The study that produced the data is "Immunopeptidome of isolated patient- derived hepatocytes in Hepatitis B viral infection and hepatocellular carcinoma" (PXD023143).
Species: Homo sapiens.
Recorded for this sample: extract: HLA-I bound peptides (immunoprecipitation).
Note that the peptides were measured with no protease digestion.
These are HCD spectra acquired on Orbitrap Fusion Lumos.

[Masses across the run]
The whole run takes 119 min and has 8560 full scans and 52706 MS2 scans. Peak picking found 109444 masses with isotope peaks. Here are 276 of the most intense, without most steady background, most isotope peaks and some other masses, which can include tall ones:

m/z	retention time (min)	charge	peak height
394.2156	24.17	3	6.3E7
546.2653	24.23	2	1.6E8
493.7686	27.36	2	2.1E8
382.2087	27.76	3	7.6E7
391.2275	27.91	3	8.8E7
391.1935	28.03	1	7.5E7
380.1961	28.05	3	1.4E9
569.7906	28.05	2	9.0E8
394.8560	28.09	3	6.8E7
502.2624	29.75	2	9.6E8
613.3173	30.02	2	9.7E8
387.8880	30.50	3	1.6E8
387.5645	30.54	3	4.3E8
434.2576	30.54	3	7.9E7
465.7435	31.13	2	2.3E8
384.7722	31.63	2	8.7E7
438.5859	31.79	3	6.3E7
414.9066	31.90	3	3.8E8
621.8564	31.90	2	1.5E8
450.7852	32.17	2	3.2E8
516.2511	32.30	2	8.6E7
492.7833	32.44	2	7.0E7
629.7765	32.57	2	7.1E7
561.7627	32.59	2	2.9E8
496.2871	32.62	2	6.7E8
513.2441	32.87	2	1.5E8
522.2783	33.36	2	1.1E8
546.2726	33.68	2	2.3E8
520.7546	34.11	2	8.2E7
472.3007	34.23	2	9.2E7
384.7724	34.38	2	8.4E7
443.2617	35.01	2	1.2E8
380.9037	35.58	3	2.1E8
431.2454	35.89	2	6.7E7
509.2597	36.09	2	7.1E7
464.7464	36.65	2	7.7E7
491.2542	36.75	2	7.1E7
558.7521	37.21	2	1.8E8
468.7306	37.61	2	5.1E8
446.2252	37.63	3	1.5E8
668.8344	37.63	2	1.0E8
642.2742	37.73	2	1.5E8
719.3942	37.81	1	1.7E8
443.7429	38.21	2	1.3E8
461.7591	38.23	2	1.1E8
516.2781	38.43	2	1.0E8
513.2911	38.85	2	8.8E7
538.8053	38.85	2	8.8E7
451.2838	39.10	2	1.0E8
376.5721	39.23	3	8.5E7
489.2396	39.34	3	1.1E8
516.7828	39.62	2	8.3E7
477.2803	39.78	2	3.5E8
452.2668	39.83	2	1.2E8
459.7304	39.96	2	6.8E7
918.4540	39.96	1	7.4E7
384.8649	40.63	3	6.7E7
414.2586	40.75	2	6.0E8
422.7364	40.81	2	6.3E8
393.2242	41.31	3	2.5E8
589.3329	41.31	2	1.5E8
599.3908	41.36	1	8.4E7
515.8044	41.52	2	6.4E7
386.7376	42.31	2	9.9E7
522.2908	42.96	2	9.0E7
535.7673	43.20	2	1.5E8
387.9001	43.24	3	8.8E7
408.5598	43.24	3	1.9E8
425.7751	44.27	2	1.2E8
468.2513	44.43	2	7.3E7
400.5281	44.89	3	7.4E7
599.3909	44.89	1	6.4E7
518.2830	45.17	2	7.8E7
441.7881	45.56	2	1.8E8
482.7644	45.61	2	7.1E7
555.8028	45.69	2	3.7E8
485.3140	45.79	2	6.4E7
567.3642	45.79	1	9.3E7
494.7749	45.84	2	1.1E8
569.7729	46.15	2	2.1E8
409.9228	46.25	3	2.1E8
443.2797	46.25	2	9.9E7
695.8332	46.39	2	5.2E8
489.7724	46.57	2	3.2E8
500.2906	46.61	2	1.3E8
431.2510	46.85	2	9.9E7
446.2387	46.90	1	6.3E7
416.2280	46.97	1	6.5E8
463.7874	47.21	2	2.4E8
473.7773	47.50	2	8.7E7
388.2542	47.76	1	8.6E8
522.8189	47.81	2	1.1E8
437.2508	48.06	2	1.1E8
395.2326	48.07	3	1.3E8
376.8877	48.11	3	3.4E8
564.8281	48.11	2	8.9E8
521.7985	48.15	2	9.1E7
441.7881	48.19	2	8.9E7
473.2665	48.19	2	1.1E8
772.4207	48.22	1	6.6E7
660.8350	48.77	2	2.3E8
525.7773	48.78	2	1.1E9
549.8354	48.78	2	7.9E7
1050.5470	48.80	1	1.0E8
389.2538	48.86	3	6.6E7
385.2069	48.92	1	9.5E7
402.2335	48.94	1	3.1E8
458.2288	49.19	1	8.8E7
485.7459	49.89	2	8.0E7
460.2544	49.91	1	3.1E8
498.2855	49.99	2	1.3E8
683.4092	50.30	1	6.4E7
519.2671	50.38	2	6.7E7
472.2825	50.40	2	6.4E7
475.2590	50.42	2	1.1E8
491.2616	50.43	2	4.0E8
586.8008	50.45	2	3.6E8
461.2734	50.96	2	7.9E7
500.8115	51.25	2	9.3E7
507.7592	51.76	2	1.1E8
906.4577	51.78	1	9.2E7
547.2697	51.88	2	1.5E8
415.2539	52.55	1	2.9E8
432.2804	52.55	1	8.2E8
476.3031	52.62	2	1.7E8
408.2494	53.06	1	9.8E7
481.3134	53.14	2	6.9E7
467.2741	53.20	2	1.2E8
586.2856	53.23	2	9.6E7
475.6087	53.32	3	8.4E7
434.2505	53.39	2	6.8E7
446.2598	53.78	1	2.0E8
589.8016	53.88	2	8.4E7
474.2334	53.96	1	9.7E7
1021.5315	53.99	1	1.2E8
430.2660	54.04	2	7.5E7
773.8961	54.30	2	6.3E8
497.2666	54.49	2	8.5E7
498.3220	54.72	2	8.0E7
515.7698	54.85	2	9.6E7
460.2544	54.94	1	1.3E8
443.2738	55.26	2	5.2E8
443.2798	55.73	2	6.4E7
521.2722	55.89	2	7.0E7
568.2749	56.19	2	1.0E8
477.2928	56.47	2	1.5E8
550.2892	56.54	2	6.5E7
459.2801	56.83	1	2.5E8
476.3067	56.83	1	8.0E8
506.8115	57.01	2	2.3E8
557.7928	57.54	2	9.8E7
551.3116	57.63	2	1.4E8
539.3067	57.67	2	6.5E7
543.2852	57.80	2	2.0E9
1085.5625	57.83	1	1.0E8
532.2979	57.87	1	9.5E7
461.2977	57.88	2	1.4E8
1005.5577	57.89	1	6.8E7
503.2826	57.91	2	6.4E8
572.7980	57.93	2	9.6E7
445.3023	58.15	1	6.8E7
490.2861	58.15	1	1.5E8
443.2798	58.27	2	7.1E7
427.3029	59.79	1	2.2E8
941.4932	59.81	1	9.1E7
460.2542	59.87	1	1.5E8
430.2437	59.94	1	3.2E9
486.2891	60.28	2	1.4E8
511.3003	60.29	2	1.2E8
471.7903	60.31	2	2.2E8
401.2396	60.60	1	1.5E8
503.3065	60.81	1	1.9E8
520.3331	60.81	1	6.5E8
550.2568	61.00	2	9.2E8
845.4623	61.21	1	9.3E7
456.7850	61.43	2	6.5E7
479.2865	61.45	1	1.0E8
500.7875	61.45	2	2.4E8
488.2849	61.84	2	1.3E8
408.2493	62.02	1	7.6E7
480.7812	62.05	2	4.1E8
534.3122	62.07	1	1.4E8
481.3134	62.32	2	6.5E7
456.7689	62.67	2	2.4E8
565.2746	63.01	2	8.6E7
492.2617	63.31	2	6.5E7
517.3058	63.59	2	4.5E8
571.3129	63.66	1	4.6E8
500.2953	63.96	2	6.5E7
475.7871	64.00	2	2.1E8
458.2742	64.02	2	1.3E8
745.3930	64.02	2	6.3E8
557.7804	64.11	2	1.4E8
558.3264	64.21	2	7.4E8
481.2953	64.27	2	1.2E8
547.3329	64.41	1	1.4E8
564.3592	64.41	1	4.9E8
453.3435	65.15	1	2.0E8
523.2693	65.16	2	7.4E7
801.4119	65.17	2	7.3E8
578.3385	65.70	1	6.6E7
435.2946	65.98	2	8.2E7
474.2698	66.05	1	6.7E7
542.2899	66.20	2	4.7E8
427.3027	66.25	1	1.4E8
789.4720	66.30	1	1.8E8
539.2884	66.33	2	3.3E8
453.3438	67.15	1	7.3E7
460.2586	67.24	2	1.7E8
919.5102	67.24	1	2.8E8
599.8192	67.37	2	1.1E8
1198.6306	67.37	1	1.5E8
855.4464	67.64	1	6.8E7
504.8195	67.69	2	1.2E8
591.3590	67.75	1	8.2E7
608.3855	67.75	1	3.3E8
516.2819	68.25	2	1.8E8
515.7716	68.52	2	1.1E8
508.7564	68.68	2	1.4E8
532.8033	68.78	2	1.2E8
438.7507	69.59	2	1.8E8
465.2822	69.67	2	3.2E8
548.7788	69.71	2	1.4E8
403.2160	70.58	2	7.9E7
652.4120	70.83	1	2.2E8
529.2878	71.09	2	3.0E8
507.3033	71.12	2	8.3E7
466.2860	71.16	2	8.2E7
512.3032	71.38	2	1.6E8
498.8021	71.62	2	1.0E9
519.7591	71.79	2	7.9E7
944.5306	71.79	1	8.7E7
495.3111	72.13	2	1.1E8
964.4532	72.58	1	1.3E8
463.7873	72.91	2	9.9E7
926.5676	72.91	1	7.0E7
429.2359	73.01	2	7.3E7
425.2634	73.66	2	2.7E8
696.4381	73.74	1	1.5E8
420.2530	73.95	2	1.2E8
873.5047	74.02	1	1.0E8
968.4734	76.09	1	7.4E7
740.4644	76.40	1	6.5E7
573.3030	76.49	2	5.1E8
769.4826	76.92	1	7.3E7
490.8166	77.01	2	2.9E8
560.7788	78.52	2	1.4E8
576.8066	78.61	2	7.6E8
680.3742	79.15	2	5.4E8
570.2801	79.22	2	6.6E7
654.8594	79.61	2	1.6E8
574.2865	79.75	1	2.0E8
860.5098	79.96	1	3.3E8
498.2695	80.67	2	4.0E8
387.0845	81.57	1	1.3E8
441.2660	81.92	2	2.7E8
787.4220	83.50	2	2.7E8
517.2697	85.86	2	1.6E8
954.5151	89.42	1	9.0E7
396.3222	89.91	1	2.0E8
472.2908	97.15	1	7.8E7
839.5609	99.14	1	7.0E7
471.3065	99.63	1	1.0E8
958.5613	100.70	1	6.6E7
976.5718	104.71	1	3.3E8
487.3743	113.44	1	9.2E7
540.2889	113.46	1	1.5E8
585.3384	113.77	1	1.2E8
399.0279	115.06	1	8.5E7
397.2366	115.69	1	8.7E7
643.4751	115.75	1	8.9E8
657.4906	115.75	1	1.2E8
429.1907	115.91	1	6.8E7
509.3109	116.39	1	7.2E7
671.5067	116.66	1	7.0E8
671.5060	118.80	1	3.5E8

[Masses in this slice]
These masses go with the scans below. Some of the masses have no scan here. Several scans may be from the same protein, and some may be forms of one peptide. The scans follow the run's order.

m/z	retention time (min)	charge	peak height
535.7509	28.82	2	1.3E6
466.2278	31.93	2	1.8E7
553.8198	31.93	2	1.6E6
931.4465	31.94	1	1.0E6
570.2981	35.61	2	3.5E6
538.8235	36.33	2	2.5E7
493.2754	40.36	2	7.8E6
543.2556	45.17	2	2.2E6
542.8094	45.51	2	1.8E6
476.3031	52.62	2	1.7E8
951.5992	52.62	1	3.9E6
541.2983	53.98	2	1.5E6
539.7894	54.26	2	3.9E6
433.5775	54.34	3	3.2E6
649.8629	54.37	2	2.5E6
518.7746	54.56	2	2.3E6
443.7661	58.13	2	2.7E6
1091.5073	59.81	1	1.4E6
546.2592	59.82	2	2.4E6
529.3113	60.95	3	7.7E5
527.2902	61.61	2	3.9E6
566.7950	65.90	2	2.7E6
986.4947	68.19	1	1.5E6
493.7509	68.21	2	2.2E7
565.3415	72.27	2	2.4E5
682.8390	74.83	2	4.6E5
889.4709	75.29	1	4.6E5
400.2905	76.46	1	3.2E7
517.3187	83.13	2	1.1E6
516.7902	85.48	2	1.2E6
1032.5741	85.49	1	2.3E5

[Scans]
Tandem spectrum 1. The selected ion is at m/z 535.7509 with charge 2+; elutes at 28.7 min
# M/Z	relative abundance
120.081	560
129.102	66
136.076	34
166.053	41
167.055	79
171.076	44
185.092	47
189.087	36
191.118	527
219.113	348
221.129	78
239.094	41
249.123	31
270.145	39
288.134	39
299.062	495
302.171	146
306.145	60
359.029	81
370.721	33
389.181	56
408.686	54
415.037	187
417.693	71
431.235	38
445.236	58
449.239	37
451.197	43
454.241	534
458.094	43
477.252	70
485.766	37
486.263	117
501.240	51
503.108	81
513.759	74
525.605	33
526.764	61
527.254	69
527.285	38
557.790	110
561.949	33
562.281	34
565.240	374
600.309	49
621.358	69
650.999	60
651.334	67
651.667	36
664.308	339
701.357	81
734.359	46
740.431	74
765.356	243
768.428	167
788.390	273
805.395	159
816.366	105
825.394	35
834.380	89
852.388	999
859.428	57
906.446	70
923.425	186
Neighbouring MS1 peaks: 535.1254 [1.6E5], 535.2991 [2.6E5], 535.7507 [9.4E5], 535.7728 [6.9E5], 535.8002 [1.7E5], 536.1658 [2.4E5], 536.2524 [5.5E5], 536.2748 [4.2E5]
Peaks accounted for:
y7 852.39
imm F 120.08
a2 191.12
y4 565.24
b2 219.11
y5 664.31
y7-CH4SO 788.39
y6 765.36
y8 923.43
y7-H2O 834.38
y6-CH4SO 701.36
y7-H2O^2 417.69
b3 306.15
y8-CH4SO 859.43
b4-H2O 389.18
y4-CH4SO 501.24
y5-CH4SO 600.31
int ST-H2O 171.08
y3 451.20
y1 166.05
b3-H2O 288.13
int ST 189.09
Best candidate: FASTVNREM[Oxidation]
Reliability: firm, 99%
From: TBC1 domain family member 2B (TBC1D2B, Q9UPU7)
Likely also present: AQRKHFPSV [z=2] - y3 302.17, y4 449.24, b5 621.36, b6 768.43

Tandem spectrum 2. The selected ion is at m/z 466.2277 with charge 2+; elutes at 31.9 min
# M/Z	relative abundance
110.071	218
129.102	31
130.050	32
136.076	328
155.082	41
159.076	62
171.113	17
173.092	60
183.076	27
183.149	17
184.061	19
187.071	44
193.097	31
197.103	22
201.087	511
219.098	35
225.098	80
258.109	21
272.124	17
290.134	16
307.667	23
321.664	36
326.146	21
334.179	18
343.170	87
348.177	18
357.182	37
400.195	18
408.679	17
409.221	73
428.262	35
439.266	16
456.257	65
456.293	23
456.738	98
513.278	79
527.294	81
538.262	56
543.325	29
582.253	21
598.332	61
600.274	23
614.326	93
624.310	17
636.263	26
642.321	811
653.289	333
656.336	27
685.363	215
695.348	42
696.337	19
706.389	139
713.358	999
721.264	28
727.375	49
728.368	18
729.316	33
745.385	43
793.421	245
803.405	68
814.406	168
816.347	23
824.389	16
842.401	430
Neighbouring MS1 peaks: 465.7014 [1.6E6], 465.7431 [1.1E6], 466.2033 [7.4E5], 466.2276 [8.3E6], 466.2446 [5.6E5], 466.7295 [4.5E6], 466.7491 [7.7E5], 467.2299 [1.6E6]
Peaks accounted for:
b7 713.36
b6 642.32
y2-H2O 201.09
b8 842.40
a7 685.36
a8 814.41
a6 614.33
b3 343.17
b5 513.28
b4 456.26
a2 159.08
y7-H2O 727.38
b2 187.07
y7 745.39
b7-H2O 695.35
b7^2 357.18
b6^2 321.66
y2 219.10
a4 428.26
int GEA 258.11
b3-NH3 326.15
b7-NH3 696.34
b7-H2O^2 348.18
b6-H2O 624.31
y3-H2O 272.12
int IG 171.11
y3 290.13
b8-H2O 824.39
Best candidate: DARIGEAEA
Reliability: good, 95%
From: Flotillin-1 (FLOT1, O75955)

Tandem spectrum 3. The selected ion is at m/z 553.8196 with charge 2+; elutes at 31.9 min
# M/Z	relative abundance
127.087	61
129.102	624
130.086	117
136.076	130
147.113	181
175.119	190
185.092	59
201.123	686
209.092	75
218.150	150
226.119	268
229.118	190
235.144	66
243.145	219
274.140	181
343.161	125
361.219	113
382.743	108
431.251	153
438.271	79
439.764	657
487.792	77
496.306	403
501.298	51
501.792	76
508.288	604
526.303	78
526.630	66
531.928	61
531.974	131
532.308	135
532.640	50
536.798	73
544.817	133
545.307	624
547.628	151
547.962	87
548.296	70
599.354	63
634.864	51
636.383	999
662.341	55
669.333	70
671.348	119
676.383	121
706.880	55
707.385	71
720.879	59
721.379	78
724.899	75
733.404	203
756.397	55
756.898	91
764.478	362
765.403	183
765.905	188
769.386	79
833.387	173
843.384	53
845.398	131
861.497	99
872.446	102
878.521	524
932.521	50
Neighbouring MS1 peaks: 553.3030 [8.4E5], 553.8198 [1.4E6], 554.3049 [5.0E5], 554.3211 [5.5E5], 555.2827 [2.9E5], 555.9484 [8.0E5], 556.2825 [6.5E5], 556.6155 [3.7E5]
Peaks accounted for:
y5 636.38
a2 201.12
y7^2 439.76
p-NH3^2 545.31
y4 508.29
y7 878.52
y8^2 496.31
y6 764.48
int NK 243.15
b2 229.12
y1 175.12
y7-NH3^2 431.25
p-H2O^2 544.82
b3 343.16
y3 361.22
y6^2 382.74
y7-NH3 861.50
y8-NH3^2 487.79
b5 599.35
b8 932.52
Best candidate: DINKKFSVR
Reliability: firm, 99%
From: Vacuolar protein sorting-associated protein 26B (VPS26B, Q4G0F5)

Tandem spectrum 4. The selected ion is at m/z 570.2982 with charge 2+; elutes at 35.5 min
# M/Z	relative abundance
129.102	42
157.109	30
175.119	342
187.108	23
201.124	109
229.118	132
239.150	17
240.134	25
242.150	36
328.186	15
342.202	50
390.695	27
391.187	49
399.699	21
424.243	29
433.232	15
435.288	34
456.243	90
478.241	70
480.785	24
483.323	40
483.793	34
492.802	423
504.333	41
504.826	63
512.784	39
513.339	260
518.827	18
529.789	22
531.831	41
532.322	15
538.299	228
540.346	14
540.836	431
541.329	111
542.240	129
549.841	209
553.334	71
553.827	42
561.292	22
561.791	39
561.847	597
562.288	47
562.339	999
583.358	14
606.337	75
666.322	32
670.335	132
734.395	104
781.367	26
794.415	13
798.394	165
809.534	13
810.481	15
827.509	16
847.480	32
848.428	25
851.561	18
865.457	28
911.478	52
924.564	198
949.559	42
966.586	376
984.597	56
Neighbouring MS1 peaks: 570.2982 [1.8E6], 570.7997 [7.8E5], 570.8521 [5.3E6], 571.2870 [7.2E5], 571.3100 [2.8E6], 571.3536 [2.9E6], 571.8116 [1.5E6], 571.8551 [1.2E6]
Peaks accounted for:
y1 175.12
p-CH4SO^2 538.30
y6 798.39
y5 670.34
b2 229.12
y4 542.24
a2 201.12
y6-CH4SO 734.40
y7^2 456.24
y5-CH4SO 606.34
y4-CH4SO 478.24
y7 911.48
b3 342.20
y6-NH3^2 391.19
y8^2 512.78
y7-CH4SO 847.48
y1-H2O 157.11
y7-CH4SO^2 424.24
y6-NH3 781.37
y8-CH4SO^2 480.79
p-H2O^2 561.29
y6^2 399.70
Best candidate: DLIQKGYM[Oxidation]R
Reliability: firm, 99%
From: Complement C4-A (C4A, P0C0L4) (or a close relative)

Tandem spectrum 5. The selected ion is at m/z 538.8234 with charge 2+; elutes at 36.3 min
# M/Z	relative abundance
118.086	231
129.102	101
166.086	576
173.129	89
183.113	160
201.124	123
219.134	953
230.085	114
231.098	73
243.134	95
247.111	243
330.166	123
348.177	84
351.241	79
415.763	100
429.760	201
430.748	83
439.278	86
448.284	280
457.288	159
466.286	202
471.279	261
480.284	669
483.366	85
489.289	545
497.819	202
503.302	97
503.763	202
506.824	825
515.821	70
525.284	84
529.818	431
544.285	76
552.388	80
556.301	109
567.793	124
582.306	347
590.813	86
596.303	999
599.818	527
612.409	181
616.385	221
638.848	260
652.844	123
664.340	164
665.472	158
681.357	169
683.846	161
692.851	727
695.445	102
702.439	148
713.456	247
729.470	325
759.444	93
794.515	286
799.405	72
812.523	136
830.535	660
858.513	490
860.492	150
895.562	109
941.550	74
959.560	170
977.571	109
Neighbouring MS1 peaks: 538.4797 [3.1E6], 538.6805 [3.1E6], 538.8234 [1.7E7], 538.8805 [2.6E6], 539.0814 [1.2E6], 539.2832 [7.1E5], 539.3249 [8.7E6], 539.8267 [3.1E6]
Peaks accounted for:
y2 219.13
p-CH4SO^2 506.82
b8^2 480.28
y7 830.54
y8^2 489.29
b7 858.51
p-H2O^2 529.82
b6 729.47
b7-CH4SO 794.52
b8-H2O^2 471.28
b2 247.11
y1 118.09
b5 616.39
b7^2 429.76
b8 959.56
b2-CH4SO 183.11
y8-CH4SO^2 457.29
b6-CH4SO 665.47
y6 702.44
y7-H2O 812.52
y2-H2O 201.12
y3-H2O 330.17
b8-CH4SO 895.56
y8 977.57
b4 503.30
int IE 243.13
int KKII 483.37
y3 348.18
b5-CH4SO 552.39
b8-H2O 941.55
int ET 231.10
Best candidate: VM[Oxidation]KKIIETV
Reliability: firm, 99%
From: Ubiquitin-like-conjugating enzyme ATG3 (ATG3, Q9NT62)

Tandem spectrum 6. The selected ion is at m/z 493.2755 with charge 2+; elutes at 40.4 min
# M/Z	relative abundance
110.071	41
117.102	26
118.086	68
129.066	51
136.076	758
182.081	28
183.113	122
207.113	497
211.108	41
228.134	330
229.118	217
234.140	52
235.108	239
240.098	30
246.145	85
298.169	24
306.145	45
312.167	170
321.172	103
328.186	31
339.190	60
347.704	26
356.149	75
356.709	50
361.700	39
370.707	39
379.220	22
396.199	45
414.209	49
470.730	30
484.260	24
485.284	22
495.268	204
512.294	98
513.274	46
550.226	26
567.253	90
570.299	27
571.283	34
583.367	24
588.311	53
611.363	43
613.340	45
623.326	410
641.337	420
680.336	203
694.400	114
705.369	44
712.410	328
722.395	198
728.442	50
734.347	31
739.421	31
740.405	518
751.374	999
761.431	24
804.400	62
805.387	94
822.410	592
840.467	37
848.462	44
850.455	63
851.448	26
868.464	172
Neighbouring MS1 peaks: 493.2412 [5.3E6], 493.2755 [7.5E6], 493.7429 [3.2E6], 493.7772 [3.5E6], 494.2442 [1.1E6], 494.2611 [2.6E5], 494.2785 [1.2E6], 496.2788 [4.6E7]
Peaks accounted for:
b6 740.41
b5 641.34
b5-H2O 623.33
y2-H2O 228.13
a6 712.41
y2-NH3 229.12
b4-H2O 495.27
b6-H2O 722.40
b7 868.46
b5-H2O^2 312.17
b5^2 321.17
int QRVQ 512.29
y2 246.15
y1 118.09
b7-H2O 850.46
y6 728.44
b3 414.21
b4 513.27
a5 613.34
b3-H2O 396.20
b6-H2O^2 361.70
b6^2 370.71
a7 840.47
y3-NH3 328.19
b2-H2O 240.10
a4 485.28
Best candidate: EQRVQVQV
Reliability: firm, 99%
From: Flotillin-1 (FLOT1, O75955)
Likely also present: YAAIRDNY [z=2] - y1 182.08, b2 235.11, b3 306.15, y4 567.25, y5 680.34, y6 751.37, b7 804.40, y7 822.41

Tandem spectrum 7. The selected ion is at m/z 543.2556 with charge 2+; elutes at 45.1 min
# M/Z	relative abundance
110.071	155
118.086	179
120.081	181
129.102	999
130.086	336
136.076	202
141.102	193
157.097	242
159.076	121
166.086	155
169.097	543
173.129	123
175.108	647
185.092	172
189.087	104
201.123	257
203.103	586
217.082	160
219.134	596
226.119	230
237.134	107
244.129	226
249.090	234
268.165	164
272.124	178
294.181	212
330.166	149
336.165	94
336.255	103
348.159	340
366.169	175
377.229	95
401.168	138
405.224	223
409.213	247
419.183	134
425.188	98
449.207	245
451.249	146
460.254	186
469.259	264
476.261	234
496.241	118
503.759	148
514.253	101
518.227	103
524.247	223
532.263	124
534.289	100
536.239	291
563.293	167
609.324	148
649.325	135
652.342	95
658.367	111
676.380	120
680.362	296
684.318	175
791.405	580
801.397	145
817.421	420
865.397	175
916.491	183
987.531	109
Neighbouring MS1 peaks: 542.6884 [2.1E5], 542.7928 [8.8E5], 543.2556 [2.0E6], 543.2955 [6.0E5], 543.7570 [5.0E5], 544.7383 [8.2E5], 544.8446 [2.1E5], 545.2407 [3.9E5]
Peaks accounted for:
a2 175.11
y2 219.13
b2 203.10
y3-H2O 348.16
y5-H2O 536.24
y2-H2O 201.12
y4-H2O 449.21
y1 118.09
b3-H2O 272.12
y8-H2O 865.40
y3 366.17
b2-H2O 185.09
int SEL 330.17
b4-H2O 401.17
y6-H2O 649.33
b5 532.26
b5-H2O 514.25
Best candidate: TTSELSTM[Oxidation]TV
Reliability: firm, 99%
From: Protein SON (SON, P18583)

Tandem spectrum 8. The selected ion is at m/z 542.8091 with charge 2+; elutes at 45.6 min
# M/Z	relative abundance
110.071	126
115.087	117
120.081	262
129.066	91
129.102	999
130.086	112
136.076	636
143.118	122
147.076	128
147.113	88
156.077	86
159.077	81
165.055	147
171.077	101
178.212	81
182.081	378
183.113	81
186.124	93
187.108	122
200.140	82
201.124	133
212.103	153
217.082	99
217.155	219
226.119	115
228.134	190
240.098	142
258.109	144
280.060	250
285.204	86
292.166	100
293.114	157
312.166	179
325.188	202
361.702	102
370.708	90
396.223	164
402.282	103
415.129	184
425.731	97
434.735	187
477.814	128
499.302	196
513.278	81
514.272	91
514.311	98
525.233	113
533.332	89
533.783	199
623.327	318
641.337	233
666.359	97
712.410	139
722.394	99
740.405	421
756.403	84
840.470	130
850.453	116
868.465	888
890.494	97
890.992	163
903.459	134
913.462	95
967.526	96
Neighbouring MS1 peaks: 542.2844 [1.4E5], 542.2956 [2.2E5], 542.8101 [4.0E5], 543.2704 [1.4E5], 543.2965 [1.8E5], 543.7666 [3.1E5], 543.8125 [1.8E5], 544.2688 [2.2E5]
Relative to scan 6, the neutral mass is about 99.07 Da heavier. Recurring here: that scan's b4, b5, b6, b6^2 and b7. Moved by the same mass: that scan's y1 to 217.16 (y2 here).
Peaks accounted for:
b7 868.47
b6 740.41
b5-H2O 623.33
b5 641.34
y2 217.16
b7^2 434.74
b5-H2O^2 312.17
b2 258.11
b2-H2O 240.10
a6 712.41
a7 840.47
b7-H2O 850.45
b6-H2O^2 361.70
b6-H2O 722.39
b7-H2O^2 425.73
b8 967.53
b6^2 370.71
b4 513.28
Best candidate: EQRVQVQVV
Reliability: good, 95%
From: Flotillin-1 (FLOT1, O75955)

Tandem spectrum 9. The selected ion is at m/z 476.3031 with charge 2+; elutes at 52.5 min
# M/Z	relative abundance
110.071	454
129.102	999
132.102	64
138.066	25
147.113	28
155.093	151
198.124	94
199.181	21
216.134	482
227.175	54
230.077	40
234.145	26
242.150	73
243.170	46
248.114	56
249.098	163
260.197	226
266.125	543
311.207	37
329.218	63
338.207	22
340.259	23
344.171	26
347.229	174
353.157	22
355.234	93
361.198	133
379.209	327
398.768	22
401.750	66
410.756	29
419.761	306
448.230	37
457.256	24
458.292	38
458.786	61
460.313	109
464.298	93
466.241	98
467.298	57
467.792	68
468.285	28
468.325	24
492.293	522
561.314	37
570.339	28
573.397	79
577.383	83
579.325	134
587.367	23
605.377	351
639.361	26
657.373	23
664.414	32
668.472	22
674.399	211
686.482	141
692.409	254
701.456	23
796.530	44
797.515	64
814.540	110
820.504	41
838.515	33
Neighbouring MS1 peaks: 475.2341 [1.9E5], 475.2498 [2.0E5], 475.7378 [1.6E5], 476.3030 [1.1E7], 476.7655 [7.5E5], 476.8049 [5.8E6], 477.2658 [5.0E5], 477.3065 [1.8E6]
Peaks accounted for:
b2 266.13
b4 492.29
int SK 216.13
imm H 110.07
b5 605.38
b3 379.21
b6 692.41
y2 260.20
b6-H2O 674.40
y3 347.23
b2-NH3 249.10
y6 686.48
b3-H2O 361.20
y7 814.54
y4 460.31
int SK-H2O 198.12
a4 464.30
int QLI 355.23
a5 577.38
y5 573.40
int QL 242.15
p-NH3^2 467.79
b7-H2O^2 401.75
y1 132.10
y7-NH3 797.52
y3-H2O 329.22
p-H2O^2 467.30
b2-H2O 248.11
int LI 227.18
y2-NH3 243.17
y7-H2O 796.53
b7 820.50
a6 664.41
b7^2 410.76
b5-H2O 587.37
int LIL 340.26
y7-H2O^2 398.77
y6-H2O 668.47
int LI-CO 199.18
Best candidate: HQLILSKL
Reliability: firm, 99%
From: Stromal membrane-associated protein 1 (SMAP1, Q8IYB5)

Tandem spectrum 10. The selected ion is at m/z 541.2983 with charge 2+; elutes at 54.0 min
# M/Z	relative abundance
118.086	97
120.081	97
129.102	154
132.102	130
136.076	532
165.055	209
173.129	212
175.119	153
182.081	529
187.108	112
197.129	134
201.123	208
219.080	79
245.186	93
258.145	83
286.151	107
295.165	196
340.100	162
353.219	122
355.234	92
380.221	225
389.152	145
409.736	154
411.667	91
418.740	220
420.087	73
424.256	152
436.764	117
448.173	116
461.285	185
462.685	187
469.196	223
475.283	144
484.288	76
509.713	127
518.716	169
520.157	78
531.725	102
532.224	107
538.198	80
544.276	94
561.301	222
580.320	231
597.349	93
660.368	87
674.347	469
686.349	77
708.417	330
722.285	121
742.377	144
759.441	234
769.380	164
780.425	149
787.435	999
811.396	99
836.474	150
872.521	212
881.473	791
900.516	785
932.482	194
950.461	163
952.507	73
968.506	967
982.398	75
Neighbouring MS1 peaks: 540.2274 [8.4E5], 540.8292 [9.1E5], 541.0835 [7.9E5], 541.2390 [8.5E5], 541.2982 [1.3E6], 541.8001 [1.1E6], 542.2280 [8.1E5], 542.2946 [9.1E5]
Peaks accounted for:
b7 787.44
y8 968.51
y7 881.47
b8 900.52
imm Y 136.08
y1 182.08
b6 674.35
a7 759.44
a2 173.13
a8 872.52
b2 201.12
y2 295.17
y6 780.43
Best candidate: ISTTRDILY
Reliability: firm, 99%
From: Zinc finger protein ZFPM1 (ZFPM1, Q8IX07)

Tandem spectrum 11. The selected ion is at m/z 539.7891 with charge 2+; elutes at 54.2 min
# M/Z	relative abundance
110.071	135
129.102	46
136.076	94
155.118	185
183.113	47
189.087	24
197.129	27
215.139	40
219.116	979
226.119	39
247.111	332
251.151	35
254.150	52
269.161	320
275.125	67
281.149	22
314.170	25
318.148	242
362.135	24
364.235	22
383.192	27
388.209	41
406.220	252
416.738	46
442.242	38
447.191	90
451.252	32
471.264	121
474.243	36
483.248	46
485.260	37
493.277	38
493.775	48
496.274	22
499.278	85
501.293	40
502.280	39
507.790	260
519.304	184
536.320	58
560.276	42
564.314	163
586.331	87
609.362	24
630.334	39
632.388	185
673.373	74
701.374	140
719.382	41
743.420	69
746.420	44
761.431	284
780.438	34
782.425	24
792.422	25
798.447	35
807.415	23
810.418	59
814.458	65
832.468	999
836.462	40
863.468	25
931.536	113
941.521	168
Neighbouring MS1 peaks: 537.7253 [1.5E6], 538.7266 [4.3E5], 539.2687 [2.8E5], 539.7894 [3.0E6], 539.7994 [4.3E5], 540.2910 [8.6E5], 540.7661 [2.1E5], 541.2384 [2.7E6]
Peaks accounted for:
y7 832.47
a2 219.12
b2 247.11
y2 269.16
y6 761.43
p-CH4SO^2 507.79
y3 406.22
b3 318.15
y5 632.39
y4 519.30
imm H 110.07
y8 931.54
b4 447.19
y6-H2O 743.42
int HH 275.13
y7-H2O 814.46
b7 810.42
b3-CH4SO 254.15
b2-CH4SO 183.11
y7^2 416.74
b7-CH4SO 746.42
b5 560.28
y3-H2O 388.21
y4-H2O 501.29
int EILH 493.28
b8^2 474.24
y2-H2O 251.15
b4-CH4SO 383.19
int AEI 314.17
a7 782.43
b6-CH4SO 609.36
int ILH 364.24
b5-CH4SO 496.27
Best candidate: M[Oxidation]VAEILHHL
Reliability: firm, 99%
From: Adenylate kinase 9 (AK9, Q5TCS8)

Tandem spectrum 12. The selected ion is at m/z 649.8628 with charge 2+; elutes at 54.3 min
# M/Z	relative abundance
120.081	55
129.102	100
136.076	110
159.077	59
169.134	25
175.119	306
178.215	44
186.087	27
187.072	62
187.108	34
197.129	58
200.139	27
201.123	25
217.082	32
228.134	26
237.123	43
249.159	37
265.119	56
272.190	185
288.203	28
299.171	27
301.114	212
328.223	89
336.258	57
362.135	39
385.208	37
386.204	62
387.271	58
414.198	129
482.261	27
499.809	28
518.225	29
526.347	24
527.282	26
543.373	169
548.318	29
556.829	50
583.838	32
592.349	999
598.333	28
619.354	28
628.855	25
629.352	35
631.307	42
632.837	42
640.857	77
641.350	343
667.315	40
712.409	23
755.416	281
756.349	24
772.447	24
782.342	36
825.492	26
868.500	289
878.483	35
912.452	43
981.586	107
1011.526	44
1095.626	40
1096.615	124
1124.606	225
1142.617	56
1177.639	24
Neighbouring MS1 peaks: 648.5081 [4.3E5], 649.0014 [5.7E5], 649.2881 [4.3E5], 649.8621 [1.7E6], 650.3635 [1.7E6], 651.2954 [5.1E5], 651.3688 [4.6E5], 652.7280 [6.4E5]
Peaks accounted for:
y10^2 592.35
p-NH3^2 641.35
y1 175.12
y7-NH3 868.50
y6-NH3 755.42
b10 1124.61
b3 301.11
y4 543.37
b4 414.20
a10 1096.62
y8-NH3 981.59
p-H2O^2 640.86
a4 386.20
b2 187.07
a2 159.08
y3 387.27
y9^2 556.83
b9 1011.53
b8 912.45
y9-NH3 1095.63
y10-NH3^2 583.84
y9-NH3^2 548.32
y8^2 499.81
y2 288.20
int AN 186.09
int NL-CO 200.14
int ANL 299.17
int NL 228.13
b5 527.28
y4-NH3 526.35
y6 772.45
b7 756.35
Best candidate: DANLLNDRVLR
Reliability: firm, 99%
From: G1/S-specific cyclin-D1 (CCND1, P24385)

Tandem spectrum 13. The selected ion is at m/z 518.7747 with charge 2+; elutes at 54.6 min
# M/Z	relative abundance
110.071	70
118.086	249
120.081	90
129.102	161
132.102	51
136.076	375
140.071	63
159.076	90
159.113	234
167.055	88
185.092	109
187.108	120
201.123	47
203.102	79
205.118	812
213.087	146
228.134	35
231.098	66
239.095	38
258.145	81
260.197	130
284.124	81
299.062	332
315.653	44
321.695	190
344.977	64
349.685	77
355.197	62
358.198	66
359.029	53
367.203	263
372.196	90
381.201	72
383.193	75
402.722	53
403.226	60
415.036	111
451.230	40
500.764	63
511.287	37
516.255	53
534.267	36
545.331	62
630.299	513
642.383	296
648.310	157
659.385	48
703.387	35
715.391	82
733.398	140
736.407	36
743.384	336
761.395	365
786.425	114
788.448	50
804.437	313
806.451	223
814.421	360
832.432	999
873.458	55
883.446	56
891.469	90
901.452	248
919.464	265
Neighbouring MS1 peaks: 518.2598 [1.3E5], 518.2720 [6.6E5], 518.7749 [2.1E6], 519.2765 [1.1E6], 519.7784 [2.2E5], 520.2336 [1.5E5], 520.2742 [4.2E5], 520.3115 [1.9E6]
Peaks accounted for:
b7 832.43
y2 205.12
b5-H2O 630.30
b6 761.40
b7-H2O 814.42
b6-H2O 743.38
a7 804.44
b8 919.46
y1 118.09
b8-H2O 901.45
y7 806.45
b5 648.31
b2-H2O 213.09
a6 733.40
y2-H2O 187.11
int AS 159.08
b6-H2O^2 372.20
a8 891.47
imm F 120.08
y3-H2O 258.15
a2 203.10
b6^2 381.20
b2 231.10
b4-H2O 516.26
y7-H2O 788.45
y6 659.39
b5-H2O^2 315.65
b8-H2O^2 451.23
b4 534.27
int NL 228.13
Best candidate: ETFRNLASV
Reliability: firm, 99%
From: Zinc finger protein 57 (ZNF57, Q68EA5) (or a close relative)

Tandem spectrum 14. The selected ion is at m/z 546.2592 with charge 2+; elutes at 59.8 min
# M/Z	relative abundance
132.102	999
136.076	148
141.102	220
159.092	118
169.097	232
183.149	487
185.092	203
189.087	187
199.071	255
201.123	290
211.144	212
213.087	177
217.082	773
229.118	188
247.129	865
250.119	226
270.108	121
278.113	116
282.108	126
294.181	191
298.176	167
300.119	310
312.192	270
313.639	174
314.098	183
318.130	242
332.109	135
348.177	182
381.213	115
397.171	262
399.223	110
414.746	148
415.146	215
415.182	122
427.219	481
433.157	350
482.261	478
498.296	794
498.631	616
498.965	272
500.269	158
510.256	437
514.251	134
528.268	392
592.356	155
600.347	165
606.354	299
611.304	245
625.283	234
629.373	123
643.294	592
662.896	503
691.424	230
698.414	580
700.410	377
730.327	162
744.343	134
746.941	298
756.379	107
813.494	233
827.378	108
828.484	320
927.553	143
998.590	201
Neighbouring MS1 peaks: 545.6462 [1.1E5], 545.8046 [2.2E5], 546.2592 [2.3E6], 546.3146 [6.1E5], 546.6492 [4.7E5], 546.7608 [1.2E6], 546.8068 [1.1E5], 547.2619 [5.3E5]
Peaks accounted for:
y1 132.10
y2 247.13
int PITDTD 643.29
int PITD 427.22
b5-H2O 510.26
b5 528.27
int TDTD 433.16
b3-H2O 300.12
int PIT 312.19
b4-H2O 397.17
b6-H2O 611.30
b3 318.13
int PIT-H2O 294.18
y2-H2O 229.12
int DTD-H2O 314.10
y3 348.18
b2-H2O 213.09
int SPI 298.18
a5 500.27
int DTD 332.11
b7 744.34
b4 415.18
int TSPI 399.22
b8-H2O 827.38
y7-H2O 756.38
Best candidate: ETSPITDTDL
Reliability: firm, 98%
From: E3 ubiquitin-protein ligase MYCBP2 (MYCBP2, O75592)

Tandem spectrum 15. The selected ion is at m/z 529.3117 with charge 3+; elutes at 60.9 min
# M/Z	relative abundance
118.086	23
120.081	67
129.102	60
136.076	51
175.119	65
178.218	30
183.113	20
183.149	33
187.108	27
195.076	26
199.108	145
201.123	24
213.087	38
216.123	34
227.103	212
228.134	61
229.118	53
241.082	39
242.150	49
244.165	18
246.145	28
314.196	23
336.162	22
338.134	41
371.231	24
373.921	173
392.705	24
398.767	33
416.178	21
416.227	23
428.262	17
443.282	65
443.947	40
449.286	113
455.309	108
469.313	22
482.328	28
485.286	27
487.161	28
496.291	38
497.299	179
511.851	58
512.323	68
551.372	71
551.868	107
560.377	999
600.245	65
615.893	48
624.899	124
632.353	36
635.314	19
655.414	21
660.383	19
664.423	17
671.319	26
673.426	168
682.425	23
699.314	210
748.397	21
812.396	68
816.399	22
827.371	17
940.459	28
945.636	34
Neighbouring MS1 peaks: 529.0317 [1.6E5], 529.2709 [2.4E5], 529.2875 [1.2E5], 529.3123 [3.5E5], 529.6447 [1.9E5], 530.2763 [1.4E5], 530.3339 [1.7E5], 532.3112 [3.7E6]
Peaks accounted for:
y9^2 560.38
int EP 227.10
y11^2 673.43
int EP-CO 199.11
y10^2 624.90
y11^3 449.29
y7^2 455.31
y9-NH3^2 551.87
y1 175.12
y8^2 511.85
y10-H2O^2 615.89
b3 338.13
b2 241.08
a2 213.09
y6^2 398.77
y2-NH3 314.20
y11-H2O^2 664.42
Best candidate: [Gln->pyro-Glu]-QEPEPILIPRVRR
Reliability: firm, 99%
From: Protein AMBP (AMBP, P02760)

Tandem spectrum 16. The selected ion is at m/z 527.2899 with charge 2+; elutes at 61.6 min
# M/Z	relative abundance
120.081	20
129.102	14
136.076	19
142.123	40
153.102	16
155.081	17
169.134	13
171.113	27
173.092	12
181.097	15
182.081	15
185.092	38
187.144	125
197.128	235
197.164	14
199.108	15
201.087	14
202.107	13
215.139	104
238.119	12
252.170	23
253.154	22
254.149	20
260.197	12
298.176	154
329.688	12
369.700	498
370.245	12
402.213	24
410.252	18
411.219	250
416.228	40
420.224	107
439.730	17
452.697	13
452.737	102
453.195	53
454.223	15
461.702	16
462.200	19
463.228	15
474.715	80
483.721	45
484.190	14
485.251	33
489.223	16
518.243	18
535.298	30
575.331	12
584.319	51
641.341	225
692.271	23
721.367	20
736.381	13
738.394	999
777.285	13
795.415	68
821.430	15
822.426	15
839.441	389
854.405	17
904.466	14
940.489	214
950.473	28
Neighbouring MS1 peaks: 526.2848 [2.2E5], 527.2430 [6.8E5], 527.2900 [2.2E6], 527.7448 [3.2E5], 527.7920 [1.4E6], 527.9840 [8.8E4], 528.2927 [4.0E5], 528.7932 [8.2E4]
Peaks accounted for:
y6 738.39
y6^2 369.70
y7 839.44
y7-H2O^2 411.22
b2-H2O 197.13
y5 641.34
y8 940.49
b3-H2O 298.18
a2 187.14
y7^2 420.22
b2 215.14
y4 584.32
y3 485.25
int TP-CO 171.11
y6-NH3 721.37
int PGV 254.15
imm F 120.08
imm Y 136.08
int PGVR 410.25
int PG 155.08
int TP-H2O 181.10
y7-H2O M+1 822.43
y1 182.08
y7-H2O 821.43
int TP 199.11
Best candidate: ITTPGVRFY
Reliability: firm, 99%
From: E3 ubiquitin-protein ligase MYCBP2 (MYCBP2, O75592)

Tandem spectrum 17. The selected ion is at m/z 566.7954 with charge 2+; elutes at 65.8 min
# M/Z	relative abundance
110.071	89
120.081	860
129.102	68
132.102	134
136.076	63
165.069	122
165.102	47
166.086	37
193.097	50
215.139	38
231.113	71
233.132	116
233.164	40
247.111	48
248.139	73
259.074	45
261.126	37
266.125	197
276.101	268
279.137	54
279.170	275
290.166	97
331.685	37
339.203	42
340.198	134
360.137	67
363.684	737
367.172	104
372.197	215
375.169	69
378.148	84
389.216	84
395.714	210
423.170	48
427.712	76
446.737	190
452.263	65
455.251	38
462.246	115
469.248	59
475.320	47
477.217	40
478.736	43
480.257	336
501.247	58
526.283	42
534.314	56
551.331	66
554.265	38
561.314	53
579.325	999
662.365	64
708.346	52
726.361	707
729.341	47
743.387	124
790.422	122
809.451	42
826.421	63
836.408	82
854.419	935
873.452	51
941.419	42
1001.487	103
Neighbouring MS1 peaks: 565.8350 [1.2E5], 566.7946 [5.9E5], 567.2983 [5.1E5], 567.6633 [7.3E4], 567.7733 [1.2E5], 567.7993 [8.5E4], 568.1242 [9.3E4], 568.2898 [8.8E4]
Peaks accounted for:
b5 579.33
b7 854.42
imm F 120.08
b6^2 363.68
b6 726.36
b4 480.26
y2 279.17
int M[Oxidation]Q 276.10
b2 266.13
y1 132.10
b7-CH4SO 790.42
b4-H2O 462.25
b3 367.17
b8 1001.49
b5^2 290.17
imm H 110.07
y3-H2O 389.22
b7-H2O 836.41
b7^2 427.71
int VM[Oxidation]Q 375.17
a5 551.33
a4 452.26
b6-CH4SO 662.37
a7 826.42
b8^2 501.25
b5-H2O 561.31
b6-H2O 708.35
int VM[Oxidation] 247.11
int M[Oxidation]QF 423.17
y4 554.27
int TI 215.14
Best candidate: HQTIVM[Oxidation]QFI
Reliability: firm, 99%
From: Hsp90 co-chaperone Cdc37 (CDC37, Q16543)

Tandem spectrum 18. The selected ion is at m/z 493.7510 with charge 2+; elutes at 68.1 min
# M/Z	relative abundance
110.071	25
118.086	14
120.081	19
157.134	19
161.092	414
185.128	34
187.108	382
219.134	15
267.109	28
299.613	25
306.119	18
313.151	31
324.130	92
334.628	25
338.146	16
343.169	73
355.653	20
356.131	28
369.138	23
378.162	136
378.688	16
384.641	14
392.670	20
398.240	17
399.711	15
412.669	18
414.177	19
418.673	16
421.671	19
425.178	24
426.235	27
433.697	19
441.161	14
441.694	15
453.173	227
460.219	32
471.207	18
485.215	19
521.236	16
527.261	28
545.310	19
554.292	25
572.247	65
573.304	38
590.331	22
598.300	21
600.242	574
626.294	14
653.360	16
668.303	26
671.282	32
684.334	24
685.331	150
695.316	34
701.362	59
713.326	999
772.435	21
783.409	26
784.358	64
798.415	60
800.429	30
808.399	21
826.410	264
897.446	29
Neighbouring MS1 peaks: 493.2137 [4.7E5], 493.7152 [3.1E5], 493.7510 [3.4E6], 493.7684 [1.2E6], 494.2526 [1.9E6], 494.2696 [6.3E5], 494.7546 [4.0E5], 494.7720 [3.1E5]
Peaks accounted for:
b6 713.33
b5 600.24
y2 161.09
b7 826.41
b4 453.17
a6 685.33
b3 324.13
a5 572.25
a7 798.42
b6-H2O 695.32
int IA 185.13
y7 800.43
b8 897.45
int HEFL 527.26
int HE 267.11
imm H 110.07
a4 425.18
b7-H2O 808.40
imm F 120.08
int IA-CO 157.13
int AHEF 485.22
int HEF 414.18
b3-H2O 306.12
int AHE 338.15
Best candidate: DAHEFLIAA
Reliability: firm, 99%
From: Ubiquitin carboxyl-terminal hydrolase 27 (USP27X, A6NNY8) (or a close relative)

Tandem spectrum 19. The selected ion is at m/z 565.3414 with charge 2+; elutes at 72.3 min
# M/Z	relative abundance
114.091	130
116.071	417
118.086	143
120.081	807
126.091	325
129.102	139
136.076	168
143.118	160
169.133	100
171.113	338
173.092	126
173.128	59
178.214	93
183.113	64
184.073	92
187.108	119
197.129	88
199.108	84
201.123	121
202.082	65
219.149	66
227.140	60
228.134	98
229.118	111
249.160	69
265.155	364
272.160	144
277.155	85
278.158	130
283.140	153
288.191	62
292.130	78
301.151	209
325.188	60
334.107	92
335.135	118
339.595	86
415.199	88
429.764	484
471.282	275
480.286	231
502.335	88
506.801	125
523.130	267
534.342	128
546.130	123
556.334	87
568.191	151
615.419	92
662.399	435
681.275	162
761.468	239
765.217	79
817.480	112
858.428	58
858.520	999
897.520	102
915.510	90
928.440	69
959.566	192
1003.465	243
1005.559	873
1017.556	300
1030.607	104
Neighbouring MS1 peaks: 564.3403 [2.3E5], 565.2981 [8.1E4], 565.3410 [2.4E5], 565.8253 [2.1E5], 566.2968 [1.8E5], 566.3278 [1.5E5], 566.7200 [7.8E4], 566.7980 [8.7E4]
Peaks accounted for:
y7 858.52
imm F 120.08
y7^2 429.76
y5 662.40
y2 265.16
b2 171.11
y8-H2O^2 471.28
y6 761.47
y8^2 480.29
y8 959.57
a2 143.12
b3 272.16
y4 534.34
int AT 173.09
y9-H2O^2 506.80
y9 1030.61
int PV-CO 169.13
int VQ 228.13
int PV 197.13
p-H2O^2 556.33
int TP 199.11
int PVQ 325.19
Best candidate: VATPVQLRVF
Reliability: firm, 99%
From: Complement C4-A (C4A, P0C0L4) (or a close relative)

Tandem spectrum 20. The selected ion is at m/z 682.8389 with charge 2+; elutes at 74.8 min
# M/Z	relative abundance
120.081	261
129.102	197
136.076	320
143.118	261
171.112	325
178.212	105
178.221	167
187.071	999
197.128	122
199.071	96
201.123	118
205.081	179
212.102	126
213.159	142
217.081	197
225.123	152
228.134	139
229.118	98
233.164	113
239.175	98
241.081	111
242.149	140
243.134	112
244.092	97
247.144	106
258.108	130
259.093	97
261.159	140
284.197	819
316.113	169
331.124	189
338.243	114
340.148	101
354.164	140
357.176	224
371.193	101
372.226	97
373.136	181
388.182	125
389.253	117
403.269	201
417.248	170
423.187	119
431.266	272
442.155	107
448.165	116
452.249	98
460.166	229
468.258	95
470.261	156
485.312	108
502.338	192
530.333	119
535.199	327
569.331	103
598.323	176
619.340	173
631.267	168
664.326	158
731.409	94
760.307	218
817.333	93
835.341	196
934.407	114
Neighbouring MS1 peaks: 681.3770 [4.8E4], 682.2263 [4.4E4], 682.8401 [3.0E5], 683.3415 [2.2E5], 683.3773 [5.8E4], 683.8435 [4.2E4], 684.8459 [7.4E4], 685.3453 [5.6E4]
Peaks accounted for:
y2-H2O 187.07
b3 284.20
y6 535.20
b2 171.11
b4 431.27
imm F 120.08
a2 143.12
y9-H2O 760.31
a4 403.27
y10 835.34
a5 502.34
int SGGE 331.12
y4-H2O 373.14
y2 205.08
int LFVG 417.25
y3-H2O 316.11
int LF 261.16
b5 530.33
y5 448.17
y11 934.41
int LF-CO 233.16
int EE-H2O 241.08
int FV 247.14
int EE 259.09
int GGE 244.09
b8 731.41
y10-H2O 817.33
Best candidate: GILFVGSGVSGGEEG
Reliability: firm, 99%
From: 6-phosphogluconate dehydrogenase, decarboxylating (PGD, P52209)

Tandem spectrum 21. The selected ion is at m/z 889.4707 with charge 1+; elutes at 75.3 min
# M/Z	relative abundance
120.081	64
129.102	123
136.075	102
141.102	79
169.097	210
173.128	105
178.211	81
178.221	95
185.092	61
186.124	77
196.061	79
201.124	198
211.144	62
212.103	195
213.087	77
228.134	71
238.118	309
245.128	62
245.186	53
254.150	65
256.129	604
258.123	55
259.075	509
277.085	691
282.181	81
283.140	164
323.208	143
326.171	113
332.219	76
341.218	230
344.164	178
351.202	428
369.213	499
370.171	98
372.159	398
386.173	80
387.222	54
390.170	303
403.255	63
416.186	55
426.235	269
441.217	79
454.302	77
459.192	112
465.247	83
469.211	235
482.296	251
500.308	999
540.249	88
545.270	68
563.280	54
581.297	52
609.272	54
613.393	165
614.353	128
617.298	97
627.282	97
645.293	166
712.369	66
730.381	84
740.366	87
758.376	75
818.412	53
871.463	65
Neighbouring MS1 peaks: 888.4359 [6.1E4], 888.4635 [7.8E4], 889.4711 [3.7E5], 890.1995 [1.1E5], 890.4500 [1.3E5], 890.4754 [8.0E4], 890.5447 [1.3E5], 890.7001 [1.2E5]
Peaks accounted for:
y5 500.31
b2 277.09
int PAS 256.13
int LPAS 369.21
int PAS-H2O 238.12
b3 390.17
y5-H2O 482.30
b4-H2O 469.21
b6 645.29
y6 613.39
b3-CH4SO 326.17
b6-H2O 627.28
a6 617.30
b5-H2O 540.25
b7-H2O 740.37
a7 730.38
int LPA 282.18
b2-CH4SO 213.09
y3 332.22
b7 758.38
p-H2O 871.46
y4 403.26
y2 245.19
b6-CH4SO 581.30
Best candidate: EM[Oxidation]LPASLI
Reliability: firm, 99%
From: 6-phosphogluconate dehydrogenase, decarboxylating (PGD, P52209)

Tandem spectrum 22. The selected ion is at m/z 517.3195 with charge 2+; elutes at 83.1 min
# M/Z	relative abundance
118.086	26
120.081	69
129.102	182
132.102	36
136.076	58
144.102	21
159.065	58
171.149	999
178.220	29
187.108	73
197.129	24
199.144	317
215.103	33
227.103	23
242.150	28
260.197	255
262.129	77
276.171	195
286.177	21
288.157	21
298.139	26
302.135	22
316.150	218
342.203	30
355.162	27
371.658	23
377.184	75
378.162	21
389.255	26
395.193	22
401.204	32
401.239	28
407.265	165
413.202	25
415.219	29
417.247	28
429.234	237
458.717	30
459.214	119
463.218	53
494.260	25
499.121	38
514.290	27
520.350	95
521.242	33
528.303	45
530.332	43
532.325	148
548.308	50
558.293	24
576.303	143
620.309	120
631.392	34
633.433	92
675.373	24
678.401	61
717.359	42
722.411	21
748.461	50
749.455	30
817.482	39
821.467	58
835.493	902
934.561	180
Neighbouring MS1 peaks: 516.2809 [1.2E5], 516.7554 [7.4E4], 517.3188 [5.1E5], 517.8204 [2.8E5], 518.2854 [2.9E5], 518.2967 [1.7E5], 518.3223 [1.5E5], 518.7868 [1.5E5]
Peaks accounted for:
a2 171.15
y7 835.49
b2 199.14
y2 260.20
int SDIL 429.23
int SDI 316.15
int FK 276.17
y8 934.56
y3 407.27
y4 520.35
y5 633.43
int VS 187.11
imm F 120.08
y6 748.46
y7-H2O 817.48
y1 132.10
b4 401.20
int DIL 342.20
int VSDI 415.22
b5 514.29
y3-H2O 389.26
int SDI-H2O 298.14
int VSD 302.14
b3 286.18
Best candidate: VVSDILFKI
Reliability: firm, 99%
From: TBC1 domain family member 2B (TBC1D2B, Q9UPU7)

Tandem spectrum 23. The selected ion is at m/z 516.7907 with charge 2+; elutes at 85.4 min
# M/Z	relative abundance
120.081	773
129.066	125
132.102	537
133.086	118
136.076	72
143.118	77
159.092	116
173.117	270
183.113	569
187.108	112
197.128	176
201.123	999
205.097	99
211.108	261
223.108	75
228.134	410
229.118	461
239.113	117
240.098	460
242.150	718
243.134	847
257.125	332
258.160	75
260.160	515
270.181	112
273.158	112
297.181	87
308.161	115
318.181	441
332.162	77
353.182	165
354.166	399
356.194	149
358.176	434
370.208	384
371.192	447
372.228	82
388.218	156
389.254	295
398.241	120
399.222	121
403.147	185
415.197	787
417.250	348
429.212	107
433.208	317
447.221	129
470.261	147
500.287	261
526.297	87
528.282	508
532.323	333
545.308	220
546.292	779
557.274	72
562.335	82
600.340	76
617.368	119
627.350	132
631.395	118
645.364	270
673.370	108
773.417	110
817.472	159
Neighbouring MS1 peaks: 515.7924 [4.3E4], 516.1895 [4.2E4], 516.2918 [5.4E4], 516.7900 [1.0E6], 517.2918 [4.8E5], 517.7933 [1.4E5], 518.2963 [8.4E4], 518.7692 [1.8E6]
Peaks accounted for:
a2 201.12
y2-NH3 243.13
b4-H2O 415.20
b5 546.29
imm F 120.08
y2-H2O 242.15
y1 132.10
y2 260.16
b5-H2O 528.28
b2 229.12
y3-NH3 371.19
int FGL 318.18
b3-H2O 358.18
int VQ 228.13
y3-H2O 370.21
int VFGL 417.25
int QQ 257.13
b4 433.21
b6 645.36
b2-H2O 211.11
y3 388.22
int VQQ 356.19
y4-NH3 470.26
b6-H2O 627.35
int GLVQ 398.24
a6 617.37
int GLV 270.18
b7 773.42
int FG 205.10
Best candidate: EVFGLVQQL
Reliability: firm, 99%
From: E3 ubiquitin-protein ligase MYCBP2 (MYCBP2, O75592)

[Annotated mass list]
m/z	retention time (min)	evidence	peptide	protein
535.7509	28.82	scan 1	FASTVNREM[Oxidation]	TBC1D2B
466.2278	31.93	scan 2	DARIGEAEA	FLOT1
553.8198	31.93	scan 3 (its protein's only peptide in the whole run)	DINKKFSVR	VPS26B (rests on one peptide)
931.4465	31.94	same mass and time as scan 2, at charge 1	DARIGEAEA	FLOT1
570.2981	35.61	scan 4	DLIQKGYM[Oxidation]R	C4A (or a close relative)
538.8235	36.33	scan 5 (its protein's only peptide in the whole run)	VM[Oxidation]KKIIETV	ATG3 (rests on one peptide)
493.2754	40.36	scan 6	EQRVQVQV	FLOT1
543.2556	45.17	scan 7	TTSELSTM[Oxidation]TV	SON
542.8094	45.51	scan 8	EQRVQVQVV	FLOT1
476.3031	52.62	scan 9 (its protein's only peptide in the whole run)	HQLILSKL	SMAP1 (rests on one peptide)
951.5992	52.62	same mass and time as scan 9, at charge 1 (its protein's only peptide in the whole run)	HQLILSKL	SMAP1 (rests on one peptide)
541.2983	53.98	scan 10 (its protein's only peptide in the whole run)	ISTTRDILY	ZFPM1 (rests on one peptide)
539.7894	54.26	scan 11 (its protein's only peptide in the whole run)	M[Oxidation]VAEILHHL	AK9 (rests on one peptide)
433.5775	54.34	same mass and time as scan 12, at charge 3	DANLLNDRVLR	CCND1
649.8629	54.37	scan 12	DANLLNDRVLR	CCND1
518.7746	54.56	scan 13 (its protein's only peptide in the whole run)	ETFRNLASV	ZNF57 (or a close relative) (rests on one peptide)
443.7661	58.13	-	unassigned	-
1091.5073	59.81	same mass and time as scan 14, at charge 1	ETSPITDTDL	MYCBP2
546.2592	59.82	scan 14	ETSPITDTDL	MYCBP2
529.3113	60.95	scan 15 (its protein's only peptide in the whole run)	[Gln->pyro-Glu]-QEPEPILIPRVRR	AMBP (rests on one peptide)
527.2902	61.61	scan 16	ITTPGVRFY	MYCBP2
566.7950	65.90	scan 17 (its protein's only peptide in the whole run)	HQTIVM[Oxidation]QFI	CDC37 (rests on one peptide)
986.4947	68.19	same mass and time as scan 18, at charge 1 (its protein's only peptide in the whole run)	DAHEFLIAA	USP27X (or a close relative) (rests on one peptide)
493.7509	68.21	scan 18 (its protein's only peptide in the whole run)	DAHEFLIAA	USP27X (or a close relative) (rests on one peptide)
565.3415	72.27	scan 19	VATPVQLRVF	C4A (or a close relative)
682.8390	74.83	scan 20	GILFVGSGVSGGEEG	PGD
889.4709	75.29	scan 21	EM[Oxidation]LPASLI	PGD
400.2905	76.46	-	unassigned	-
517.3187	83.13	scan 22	VVSDILFKI	TBC1D2B
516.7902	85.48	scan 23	EVFGLVQQL	MYCBP2
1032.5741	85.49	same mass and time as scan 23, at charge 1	EVFGLVQQL	MYCBP2

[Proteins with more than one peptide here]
- Scans 1 and 22: 2 peptides of TBC1 domain family member 2B (TBC1D2B, Q9UPU7). These scans cover residues 641-649 and 840-848 of its 963 residues.
- Scans 2, 6 and 8: 3 peptides of Flotillin-1 (FLOT1, O75955). These scans cover residues 175-183 and 251-259 of its 427 residues.
- Scans 4 and 19: 2 peptides of Complement C4-A (C4A, P0C0L4). These scans cover residues 821-830 and 1047-1055 of its 1744 residues. Each could also come from a close relative.
- Scans 14, 16 and 23: 3 peptides of E3 ubiquitin-protein ligase MYCBP2 (MYCBP2, O75592). These scans cover residues 1969-1977, 3458-3467 and 4520-4528 of its 4678 residues.
- Scans 20 and 21: 2 peptides of 6-phosphogluconate dehydrogenase, decarboxylating (PGD, P52209). These scans cover residues 120-134 and 436-443 of its 483 residues.